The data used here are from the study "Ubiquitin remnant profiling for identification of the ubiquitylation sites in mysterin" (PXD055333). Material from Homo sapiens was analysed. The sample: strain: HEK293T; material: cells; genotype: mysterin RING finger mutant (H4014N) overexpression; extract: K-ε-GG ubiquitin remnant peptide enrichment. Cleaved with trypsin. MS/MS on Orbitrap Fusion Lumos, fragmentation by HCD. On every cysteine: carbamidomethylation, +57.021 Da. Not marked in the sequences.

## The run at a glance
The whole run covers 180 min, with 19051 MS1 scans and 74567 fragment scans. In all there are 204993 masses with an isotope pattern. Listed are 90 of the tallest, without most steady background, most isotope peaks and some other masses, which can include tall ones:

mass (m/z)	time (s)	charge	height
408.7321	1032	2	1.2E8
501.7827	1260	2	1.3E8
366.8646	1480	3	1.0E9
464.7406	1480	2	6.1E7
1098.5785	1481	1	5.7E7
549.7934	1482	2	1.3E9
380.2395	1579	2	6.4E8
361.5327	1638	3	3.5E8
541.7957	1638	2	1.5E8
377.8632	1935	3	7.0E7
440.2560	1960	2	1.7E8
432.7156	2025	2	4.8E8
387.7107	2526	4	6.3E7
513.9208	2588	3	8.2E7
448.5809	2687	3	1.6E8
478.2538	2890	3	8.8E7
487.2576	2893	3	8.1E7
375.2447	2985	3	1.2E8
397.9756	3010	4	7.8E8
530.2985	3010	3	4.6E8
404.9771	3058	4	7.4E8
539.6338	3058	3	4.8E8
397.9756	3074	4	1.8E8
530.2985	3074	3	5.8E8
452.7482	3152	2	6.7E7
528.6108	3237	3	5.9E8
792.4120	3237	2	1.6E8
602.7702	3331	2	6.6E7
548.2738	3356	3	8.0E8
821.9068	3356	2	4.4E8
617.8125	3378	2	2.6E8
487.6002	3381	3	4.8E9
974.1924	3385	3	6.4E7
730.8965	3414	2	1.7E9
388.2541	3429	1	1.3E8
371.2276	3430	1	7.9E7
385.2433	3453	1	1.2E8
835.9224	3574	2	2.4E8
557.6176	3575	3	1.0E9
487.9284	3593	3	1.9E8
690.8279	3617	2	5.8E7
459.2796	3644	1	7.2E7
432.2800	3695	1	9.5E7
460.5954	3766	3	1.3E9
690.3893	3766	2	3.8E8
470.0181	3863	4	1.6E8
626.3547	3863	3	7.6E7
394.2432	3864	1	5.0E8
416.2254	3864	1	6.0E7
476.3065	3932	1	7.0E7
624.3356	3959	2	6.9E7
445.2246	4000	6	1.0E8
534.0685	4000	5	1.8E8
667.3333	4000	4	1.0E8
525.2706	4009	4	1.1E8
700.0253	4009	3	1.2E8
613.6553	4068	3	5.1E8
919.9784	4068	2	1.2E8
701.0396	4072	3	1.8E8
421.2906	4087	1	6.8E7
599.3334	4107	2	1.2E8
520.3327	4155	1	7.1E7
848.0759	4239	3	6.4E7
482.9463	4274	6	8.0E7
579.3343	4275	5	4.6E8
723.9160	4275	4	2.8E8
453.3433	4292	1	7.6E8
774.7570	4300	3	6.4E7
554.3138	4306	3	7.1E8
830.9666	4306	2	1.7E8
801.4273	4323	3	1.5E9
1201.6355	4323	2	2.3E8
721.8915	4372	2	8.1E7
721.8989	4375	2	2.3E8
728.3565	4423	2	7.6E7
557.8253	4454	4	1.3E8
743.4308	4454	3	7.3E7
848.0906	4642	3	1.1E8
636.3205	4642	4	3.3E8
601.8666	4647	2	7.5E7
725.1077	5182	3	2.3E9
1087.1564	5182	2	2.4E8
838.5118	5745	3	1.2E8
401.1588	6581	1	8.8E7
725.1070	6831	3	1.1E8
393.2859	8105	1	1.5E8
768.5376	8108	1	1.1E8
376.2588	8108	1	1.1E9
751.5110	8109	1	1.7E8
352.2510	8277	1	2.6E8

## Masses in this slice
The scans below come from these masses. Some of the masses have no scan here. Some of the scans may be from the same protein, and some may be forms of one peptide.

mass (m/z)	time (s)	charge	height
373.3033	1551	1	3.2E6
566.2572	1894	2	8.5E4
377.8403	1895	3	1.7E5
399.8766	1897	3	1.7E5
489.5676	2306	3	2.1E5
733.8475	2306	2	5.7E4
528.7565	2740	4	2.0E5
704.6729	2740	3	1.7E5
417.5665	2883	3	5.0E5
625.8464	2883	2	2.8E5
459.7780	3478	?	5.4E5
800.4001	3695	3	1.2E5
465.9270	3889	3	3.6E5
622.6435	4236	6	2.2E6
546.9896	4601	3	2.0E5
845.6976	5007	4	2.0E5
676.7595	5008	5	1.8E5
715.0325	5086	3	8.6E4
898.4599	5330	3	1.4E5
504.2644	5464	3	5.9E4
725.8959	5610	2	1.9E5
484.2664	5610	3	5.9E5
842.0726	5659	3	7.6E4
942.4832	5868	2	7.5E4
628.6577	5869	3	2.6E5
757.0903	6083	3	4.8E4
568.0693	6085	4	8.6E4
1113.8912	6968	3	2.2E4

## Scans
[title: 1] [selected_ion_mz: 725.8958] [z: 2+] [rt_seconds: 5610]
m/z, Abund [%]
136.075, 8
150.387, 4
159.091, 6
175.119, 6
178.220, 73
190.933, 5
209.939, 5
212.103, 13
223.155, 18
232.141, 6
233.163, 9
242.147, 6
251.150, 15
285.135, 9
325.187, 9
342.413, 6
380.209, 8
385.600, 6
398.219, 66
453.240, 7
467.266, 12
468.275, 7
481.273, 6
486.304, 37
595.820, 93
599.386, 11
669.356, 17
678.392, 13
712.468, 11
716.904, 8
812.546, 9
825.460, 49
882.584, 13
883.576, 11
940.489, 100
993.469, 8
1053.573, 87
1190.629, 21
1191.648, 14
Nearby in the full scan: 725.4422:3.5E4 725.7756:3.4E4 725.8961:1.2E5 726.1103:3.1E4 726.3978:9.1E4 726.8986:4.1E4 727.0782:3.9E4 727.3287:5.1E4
Top hit: LFHIDFGYILGR
Match probability: 99%
Protein: Phosphatidylinositol 3-kinase catalytic subunit type 3 (PIK3C3, Q8NEB9)
Assigned peaks:
136.075,immonium Y
175.119,y1
223.155,int HI-28
232.141,y2
233.163,a2
251.150,int HI
285.135,int FH
380.209,b3-18
398.219,b3
595.820,y10^2+
669.356,y11^2+
678.392,y6
825.460,y7
940.489,y8
1053.573,y9
1190.629,y10

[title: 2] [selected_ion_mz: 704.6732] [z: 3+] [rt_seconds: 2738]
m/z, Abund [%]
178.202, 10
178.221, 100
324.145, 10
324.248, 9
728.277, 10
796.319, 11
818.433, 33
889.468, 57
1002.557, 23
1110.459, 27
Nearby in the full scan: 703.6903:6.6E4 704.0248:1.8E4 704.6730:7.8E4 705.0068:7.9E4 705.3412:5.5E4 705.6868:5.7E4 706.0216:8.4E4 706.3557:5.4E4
Top hit: WHNQETGEQIAIK[GG]QCR
Match probability: 90%
Protein: Inhibitor of nuclear factor kappa-B kinase subunit beta (IKBKB, O14920)
Assigned peaks:
324.145,b2
818.433,y5
889.468,y6
1002.557,y7
1110.459,b9

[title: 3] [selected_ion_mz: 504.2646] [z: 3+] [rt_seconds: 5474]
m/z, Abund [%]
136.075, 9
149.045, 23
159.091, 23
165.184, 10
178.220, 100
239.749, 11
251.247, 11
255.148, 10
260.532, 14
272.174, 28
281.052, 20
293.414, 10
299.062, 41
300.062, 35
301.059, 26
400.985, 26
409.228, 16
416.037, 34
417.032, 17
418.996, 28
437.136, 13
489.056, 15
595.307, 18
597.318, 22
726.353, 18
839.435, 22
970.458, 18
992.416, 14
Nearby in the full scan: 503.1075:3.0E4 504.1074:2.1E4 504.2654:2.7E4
Top hit: WLQLMLMWHPR
Match probability: 99%
Protein: Inhibitor of nuclear factor kappa-B kinase subunit beta (IKBKB, O14920)
Assigned peaks:
159.091,immonium W
255.148,y2-17
272.174,y2
409.228,y3
595.307,y4
726.353,y5
839.435,y6
970.458,y7

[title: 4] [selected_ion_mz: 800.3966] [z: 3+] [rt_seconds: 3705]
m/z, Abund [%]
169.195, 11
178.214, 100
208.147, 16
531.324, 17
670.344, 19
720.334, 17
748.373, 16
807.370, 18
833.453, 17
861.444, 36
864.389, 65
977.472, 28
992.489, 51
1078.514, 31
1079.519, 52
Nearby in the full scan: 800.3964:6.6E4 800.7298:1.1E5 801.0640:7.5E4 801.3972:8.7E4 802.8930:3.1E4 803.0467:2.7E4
Top hit: ALRDEYIMSK[GG]TLGSGACGEVK
Match probability: 90%
Protein: Serine/threonine-protein kinase Chk2 (CHEK2, O96017)
Assigned peaks:
720.334,y7
748.373,b6
807.370,y8
833.453,a7
861.444,b7
864.389,y9
977.472,y10
992.489,b8
1078.514,y11
1079.519,b9

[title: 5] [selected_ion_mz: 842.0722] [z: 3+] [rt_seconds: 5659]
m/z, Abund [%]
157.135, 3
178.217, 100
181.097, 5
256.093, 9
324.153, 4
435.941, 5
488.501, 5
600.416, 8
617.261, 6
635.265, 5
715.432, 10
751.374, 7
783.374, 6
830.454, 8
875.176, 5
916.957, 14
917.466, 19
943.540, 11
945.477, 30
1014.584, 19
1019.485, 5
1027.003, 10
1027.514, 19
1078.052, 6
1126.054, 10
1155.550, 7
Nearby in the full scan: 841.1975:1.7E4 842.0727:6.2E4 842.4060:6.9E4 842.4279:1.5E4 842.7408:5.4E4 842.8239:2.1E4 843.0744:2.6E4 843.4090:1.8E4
Top hit: GTDPTYGPN[Deamidated]GCFK[GG]ALDDILNLK
Match probability: 90%
Protein: Inhibitor of nuclear factor kappa-B kinase subunit beta (IKBKB, O14920)
Assigned peaks:
256.093,b3-18
600.416,y5
617.261,b6-18
635.265,b6
715.432,y6
830.454,y7
916.957,y15^2+
917.466,y15^2+ 13C
943.540,y8
945.477,y16^2+
1014.584,y9
1027.003,y17^2+
1027.514,y17^2+ 13C
1126.054,y19^2+

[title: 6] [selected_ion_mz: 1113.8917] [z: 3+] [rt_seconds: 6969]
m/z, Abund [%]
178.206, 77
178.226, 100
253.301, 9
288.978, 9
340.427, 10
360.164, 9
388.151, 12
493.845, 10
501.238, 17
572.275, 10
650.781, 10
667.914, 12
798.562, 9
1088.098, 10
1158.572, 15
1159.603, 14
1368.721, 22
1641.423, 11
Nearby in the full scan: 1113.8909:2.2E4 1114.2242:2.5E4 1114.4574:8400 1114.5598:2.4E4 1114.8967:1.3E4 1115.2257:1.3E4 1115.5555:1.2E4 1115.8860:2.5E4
Top hit: [Acetyl]-MDVLAEEFGNLTPEQLAAPIPTVEEK[GG]WR
Match probability: 60%
Protein: DNA-directed RNA polymerase III subunit RPC2 (POLR3B, Q9NW08), if the peptide is right
Assigned peaks:
360.164,a3
388.151,b3
501.238,b4
572.275,b5
1158.572,y8
1368.721,y10

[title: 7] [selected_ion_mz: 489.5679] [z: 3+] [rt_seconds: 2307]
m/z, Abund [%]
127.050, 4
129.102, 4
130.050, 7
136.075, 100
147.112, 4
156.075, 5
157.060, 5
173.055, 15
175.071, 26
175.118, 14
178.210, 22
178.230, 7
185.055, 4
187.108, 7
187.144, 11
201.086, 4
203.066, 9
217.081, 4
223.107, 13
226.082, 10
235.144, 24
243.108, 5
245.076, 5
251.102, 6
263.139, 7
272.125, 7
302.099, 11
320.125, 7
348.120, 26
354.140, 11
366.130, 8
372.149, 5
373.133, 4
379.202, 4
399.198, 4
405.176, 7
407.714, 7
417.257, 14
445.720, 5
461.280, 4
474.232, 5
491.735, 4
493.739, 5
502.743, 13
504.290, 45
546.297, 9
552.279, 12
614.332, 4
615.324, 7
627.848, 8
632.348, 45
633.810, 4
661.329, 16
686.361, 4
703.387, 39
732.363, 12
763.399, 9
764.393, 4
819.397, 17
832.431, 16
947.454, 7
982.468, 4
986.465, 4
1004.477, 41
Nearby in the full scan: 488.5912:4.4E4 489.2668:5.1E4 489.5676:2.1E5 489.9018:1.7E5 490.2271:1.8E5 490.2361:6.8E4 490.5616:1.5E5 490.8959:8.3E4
Top hit: ENQIYSADEK[GG]R
Match probability: 99%
Protein: NF-kappa-B-activating protein (NKAP, Q8N5F7) (or a close relative)
Assigned peaks:
136.075,immonium Y
175.118,y1
226.082,b2-18
354.140,b3-18
372.149,b3
417.257,y2
491.735,y7^2+
546.297,y3
661.329,y4
732.363,y5
819.397,y6
982.468,y7

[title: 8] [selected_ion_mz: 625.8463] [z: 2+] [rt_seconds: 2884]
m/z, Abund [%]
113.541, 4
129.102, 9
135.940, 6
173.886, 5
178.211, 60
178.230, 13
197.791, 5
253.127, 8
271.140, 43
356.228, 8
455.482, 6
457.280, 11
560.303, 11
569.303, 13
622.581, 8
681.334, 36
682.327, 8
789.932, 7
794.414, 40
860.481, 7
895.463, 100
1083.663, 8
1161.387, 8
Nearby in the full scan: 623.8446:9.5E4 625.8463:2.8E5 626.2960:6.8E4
Top hit: IK[GG]TLGTGSFGR
Match probability: 90%
Protein: cAMP-dependent protein kinase catalytic subunit alpha (PRKACA, P17612)
Assigned peaks:
253.127,y5-18^2+
356.228,b2
457.280,b3
560.303,y10-18^2+
569.303,y10^2+
681.334,y7
794.414,y8
895.463,y9

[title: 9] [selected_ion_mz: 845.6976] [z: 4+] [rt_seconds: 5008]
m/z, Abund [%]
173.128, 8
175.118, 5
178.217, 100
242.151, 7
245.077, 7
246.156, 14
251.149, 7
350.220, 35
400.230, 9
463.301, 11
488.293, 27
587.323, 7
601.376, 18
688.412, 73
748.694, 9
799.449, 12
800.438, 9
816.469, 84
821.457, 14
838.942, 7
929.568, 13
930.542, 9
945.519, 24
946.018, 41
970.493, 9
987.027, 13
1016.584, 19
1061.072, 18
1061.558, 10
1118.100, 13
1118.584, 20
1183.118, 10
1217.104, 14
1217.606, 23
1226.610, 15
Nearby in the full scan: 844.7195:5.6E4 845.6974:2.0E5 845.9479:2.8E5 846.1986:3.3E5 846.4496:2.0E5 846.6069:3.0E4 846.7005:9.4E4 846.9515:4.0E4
Top hit: LVHILNMVTGTIHTYPVTEDESLQSLK[GG]AR
Match probability: 90%
Protein: Inhibitor of nuclear factor kappa-B kinase subunit beta (IKBKB, O14920)
Assigned peaks:
175.118,y1
242.151,int LQ
245.077,int ED
246.156,y2
251.149,int HI
350.220,b3
400.230,y6-17^2+
463.301,b4
488.293,y3
601.376,y4
688.412,y5
799.449,y6-17
816.469,y6
821.457,b7
838.942,b15-17^2+
929.568,y7
945.519,b17^2+
946.018,b17^2+ 13C
987.027,b18-18^2+
1016.584,y8
1217.104,b22-18^2+
1217.606,b22-17^2+

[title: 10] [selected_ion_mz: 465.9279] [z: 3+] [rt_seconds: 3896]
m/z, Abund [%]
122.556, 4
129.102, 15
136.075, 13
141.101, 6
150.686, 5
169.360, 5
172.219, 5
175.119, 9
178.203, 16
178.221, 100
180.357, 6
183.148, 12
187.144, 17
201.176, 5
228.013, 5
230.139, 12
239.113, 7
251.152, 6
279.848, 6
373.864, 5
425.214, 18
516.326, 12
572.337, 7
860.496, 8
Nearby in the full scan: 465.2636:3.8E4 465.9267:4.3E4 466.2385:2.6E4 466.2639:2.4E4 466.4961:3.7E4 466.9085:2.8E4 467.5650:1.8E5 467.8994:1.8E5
Top hit: not identified

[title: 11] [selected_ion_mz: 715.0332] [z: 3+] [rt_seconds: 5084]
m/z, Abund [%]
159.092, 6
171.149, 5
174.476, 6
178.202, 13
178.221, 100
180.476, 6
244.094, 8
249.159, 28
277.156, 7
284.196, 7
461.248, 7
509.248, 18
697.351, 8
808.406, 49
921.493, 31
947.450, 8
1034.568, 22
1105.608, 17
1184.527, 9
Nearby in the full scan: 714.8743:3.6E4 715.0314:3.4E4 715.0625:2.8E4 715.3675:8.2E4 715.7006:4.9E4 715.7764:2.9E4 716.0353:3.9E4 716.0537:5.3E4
Top hit: YLNEFEELAILGK[GG]GGYGR
Match probability: 90%
Protein: Eukaryotic translation initiation factor 2-alpha kinase 1 (EIF2AK1, Q9BQI3)
Assigned peaks:
244.094,int NE
249.159,a2
277.156,b2
284.196,int ILG
461.248,y8^2+
509.248,y5
808.406,y7
921.493,y8
1034.568,y9
1105.608,y10

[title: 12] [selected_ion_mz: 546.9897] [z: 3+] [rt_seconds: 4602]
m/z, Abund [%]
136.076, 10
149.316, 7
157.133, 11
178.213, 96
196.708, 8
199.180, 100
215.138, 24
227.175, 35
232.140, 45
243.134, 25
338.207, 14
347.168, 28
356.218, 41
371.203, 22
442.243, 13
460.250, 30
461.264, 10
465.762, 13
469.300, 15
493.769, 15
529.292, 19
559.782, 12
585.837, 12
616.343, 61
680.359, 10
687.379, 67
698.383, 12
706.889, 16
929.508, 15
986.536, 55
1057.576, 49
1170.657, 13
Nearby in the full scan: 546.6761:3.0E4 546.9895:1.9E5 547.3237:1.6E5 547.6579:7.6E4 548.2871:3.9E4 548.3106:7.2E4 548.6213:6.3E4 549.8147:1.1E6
Top hit: LIELLAGK[GG]AGVLDGR
Match probability: 99%
Protein: DNA-directed RNA polymerase III subunit RPC2 (POLR3B, Q9NW08)
Assigned peaks:
199.180,a2
215.138,int IE-28
227.175,b2
232.140,y2
243.134,int IE
338.207,b3-18
347.168,y3
356.218,b3
371.203,int AGK[GG]
442.243,y4-18
460.250,y4
469.300,b4
493.769,y9^2+
529.292,y10^2+
585.837,y11^2+
616.343,y6
687.379,y7
698.383,y13-17^2+
706.889,y13^2+
929.508,y8
986.536,y9
1057.576,y10
1170.657,y11

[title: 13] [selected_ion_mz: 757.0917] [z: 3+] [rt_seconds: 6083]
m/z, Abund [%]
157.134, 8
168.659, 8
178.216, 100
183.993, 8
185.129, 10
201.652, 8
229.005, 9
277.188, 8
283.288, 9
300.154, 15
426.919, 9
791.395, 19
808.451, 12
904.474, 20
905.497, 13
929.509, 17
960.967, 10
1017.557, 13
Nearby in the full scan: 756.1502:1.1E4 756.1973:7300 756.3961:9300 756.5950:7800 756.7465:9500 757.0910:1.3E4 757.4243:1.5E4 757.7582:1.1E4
Top hit: LADLK[GG]QLWGLLIEETEKR
Match probability: 90%
Protein: Spectrin beta chain, non-erythrocytic 1 (SPTBN1, Q01082)
Assigned peaks:
157.134,a2
185.129,b2
300.154,b3
791.395,y6
904.474,y7
1017.557,y8

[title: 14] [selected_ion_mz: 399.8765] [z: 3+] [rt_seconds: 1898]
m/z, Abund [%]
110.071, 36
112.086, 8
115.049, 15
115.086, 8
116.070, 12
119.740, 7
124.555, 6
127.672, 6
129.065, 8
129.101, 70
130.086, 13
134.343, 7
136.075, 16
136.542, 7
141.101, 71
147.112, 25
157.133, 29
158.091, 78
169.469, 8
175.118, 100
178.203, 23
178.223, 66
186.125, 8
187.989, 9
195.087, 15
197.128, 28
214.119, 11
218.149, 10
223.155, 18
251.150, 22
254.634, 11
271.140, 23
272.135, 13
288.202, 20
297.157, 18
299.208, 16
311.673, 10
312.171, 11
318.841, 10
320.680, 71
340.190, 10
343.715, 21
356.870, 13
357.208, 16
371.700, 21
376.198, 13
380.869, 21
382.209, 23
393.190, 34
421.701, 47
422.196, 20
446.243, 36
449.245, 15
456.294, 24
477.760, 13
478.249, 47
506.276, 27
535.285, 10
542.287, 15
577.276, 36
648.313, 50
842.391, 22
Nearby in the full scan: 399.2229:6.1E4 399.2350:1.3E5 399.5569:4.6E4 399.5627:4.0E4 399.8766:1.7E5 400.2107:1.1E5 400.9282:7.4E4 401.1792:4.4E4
Top hit: K[GG]IGHACELR
Match probability: 99%
Protein: Serine/threonine-protein kinase 17B (STK17B, O94768)
Assigned peaks:
110.071,immonium H
112.086,immonium R-17
158.091,y1-17
175.118,y1
288.202,y2
393.190,y6^2+
421.701,y7^2+
577.276,y4
648.313,y5
842.391,y7

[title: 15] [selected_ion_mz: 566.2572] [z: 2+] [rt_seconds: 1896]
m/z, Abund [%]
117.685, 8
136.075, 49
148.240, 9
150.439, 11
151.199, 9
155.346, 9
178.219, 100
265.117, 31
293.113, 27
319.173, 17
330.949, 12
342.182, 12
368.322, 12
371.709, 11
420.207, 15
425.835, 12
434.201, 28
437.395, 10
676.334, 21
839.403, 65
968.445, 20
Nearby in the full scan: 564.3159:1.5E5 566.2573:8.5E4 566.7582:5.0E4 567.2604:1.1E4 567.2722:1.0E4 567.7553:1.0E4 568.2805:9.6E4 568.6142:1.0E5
Top hit: YEYK[GG]DGSR
Match probability: 99%
Protein: Proteasome inhibitor PI31 subunit (PSMF1, Q92530)
Assigned peaks:
136.075,immonium Y
265.117,a2
293.113,b2
319.173,y3
420.207,y6^2+
434.201,y4
676.334,y5
839.403,y6
968.445,y7

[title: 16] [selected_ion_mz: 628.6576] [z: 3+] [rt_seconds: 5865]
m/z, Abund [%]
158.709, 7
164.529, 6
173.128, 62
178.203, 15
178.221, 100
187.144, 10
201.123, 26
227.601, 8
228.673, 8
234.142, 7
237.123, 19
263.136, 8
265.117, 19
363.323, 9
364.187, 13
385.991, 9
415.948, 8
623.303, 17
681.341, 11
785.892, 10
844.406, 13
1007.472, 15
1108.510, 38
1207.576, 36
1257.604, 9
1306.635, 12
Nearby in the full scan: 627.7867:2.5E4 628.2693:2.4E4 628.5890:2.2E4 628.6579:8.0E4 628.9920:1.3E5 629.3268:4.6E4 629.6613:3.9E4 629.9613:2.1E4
Top hit: SIITYVVTYYHYFSK
Match probability: 99%
Protein: Spectrin beta chain, non-erythrocytic 1 (SPTBN1, Q01082)
Assigned peaks:
173.128,a2
201.123,b2
234.142,y2
237.123,int TY-28
265.117,int TY
364.187,y3-17
681.341,y5
785.892,y12^2+
844.406,y6
1007.472,y7
1108.510,y8
1207.576,y9
1306.635,y10

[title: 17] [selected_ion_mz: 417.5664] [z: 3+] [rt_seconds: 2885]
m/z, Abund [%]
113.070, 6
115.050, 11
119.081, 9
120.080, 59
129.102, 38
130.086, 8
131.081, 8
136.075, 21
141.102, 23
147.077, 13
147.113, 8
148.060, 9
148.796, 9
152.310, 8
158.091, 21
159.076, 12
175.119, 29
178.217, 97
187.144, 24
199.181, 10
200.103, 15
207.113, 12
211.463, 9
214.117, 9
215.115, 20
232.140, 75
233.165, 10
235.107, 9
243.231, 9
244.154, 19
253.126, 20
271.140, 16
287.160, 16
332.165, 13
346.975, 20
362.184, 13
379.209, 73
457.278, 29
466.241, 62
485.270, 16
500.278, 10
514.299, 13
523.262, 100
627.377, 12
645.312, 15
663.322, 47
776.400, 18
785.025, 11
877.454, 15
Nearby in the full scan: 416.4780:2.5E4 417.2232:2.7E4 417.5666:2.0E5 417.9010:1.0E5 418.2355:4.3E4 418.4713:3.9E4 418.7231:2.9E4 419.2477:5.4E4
Top hit: IK[GG]TLGTGSFGR
Match probability: 99%
Protein: cAMP-dependent protein kinase catalytic subunit alpha (PRKACA, P17612)
Assigned peaks:
120.080,immonium F
131.081,int GT-28
158.091,y1-17
159.076,int GT
175.119,y1
207.113,int SF-28
215.115,y2-17
232.140,y2
235.107,int SF
253.126,y5-18^2+
332.165,y7-18^2+
362.184,y3-17
379.209,y3
457.278,b3
466.241,y4
514.299,int K[GG]TLG
523.262,y5
627.377,b5
663.322,y7-18
776.400,y8-18
877.454,y9-18

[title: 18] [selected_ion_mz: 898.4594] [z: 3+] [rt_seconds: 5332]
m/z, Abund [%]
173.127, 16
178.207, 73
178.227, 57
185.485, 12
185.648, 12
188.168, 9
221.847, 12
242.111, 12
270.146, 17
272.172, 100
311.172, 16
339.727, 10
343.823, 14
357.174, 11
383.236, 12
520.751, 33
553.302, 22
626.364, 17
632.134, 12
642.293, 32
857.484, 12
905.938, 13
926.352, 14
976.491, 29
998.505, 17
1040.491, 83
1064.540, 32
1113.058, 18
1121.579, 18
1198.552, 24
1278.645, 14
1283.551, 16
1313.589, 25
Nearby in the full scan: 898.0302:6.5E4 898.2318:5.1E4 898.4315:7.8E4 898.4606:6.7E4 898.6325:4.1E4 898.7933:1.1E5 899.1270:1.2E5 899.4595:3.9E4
Top hit: EGGLLTLAGAK[GG]AALDGTPGMIGYGM[Oxidation]AK
Match probability: 60%
Protein: Dihydropteridine reductase (QDPR, P09417), if the peptide is right
Assigned peaks:
357.174,b4
520.751,y10^2+
553.302,b6-18
642.293,y6
905.938,y17^2+
976.491,y10-64
1040.491,y10
1198.552,y12
1313.589,y13

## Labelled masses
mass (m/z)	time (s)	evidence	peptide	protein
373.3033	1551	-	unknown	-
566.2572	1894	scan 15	YEYK[GG]DGSR	PSMF1
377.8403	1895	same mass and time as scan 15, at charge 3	YEYK[GG]DGSR	PSMF1
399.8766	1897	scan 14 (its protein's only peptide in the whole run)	K[GG]IGHACELR	STK17B (rests on one peptide)
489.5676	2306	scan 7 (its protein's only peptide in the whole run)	ENQIYSADEK[GG]R	NKAP (or a close relative) (rests on one peptide)
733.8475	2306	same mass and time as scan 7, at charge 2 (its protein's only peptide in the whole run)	ENQIYSADEK[GG]R	NKAP (or a close relative) (rests on one peptide)
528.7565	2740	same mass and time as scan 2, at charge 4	WHNQETGEQIAIK[GG]QCR	IKBKB
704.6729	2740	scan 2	WHNQETGEQIAIK[GG]QCR	IKBKB
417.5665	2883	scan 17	IK[GG]TLGTGSFGR	PRKACA
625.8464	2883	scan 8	IK[GG]TLGTGSFGR	PRKACA
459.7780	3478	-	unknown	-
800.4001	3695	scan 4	ALRDEYIMSK[GG]TLGSGACGEVK	CHEK2
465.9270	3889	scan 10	unknown	-
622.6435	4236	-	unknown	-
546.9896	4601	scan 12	LIELLAGK[GG]AGVLDGR	POLR3B
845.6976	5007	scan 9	LVHILNMVTGTIHTYPVTEDESLQSLK[GG]AR	IKBKB
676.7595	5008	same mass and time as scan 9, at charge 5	LVHILNMVTGTIHTYPVTEDESLQSLK[GG]AR	IKBKB
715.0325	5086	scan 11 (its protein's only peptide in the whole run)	YLNEFEELAILGK[GG]GGYGR	EIF2AK1 (rests on one peptide)
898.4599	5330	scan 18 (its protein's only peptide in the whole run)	EGGLLTLAGAK[GG]AALDGTPGMIGYGM[Oxidation]AK (uncertain)	QDPR, if the peptide is right (rests on one peptide)
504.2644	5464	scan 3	WLQLMLMWHPR	IKBKB
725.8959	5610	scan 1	LFHIDFGYILGR	PIK3C3
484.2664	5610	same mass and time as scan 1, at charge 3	LFHIDFGYILGR	PIK3C3
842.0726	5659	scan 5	GTDPTYGPN[Deamidated]GCFK[GG]ALDDILNLK	IKBKB
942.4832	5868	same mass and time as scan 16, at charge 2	SIITYVVTYYHYFSK	SPTBN1
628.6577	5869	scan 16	SIITYVVTYYHYFSK	SPTBN1
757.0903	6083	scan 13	LADLK[GG]QLWGLLIEETEKR	SPTBN1
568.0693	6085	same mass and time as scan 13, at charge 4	LADLK[GG]QLWGLLIEETEKR	SPTBN1
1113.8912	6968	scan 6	[Acetyl]-MDVLAEEFGNLTPEQLAAPIPTVEEK[GG]WR (uncertain)	POLR3B, if the peptide is right

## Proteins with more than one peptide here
- Scans 2, 3, 5 and 9: 4 peptides of Inhibitor of nuclear factor kappa-B kinase subunit beta (IKBKB, O14920). These scans cover residues 32-47, 276-286 and 289-339 of its 756 residues.
- Scans 13 and 16: 2 peptides of Spectrin beta chain, non-erythrocytic 1 (SPTBN1, Q01082). These scans cover residues 265-279 and 1567-1584 of its 2364 residues.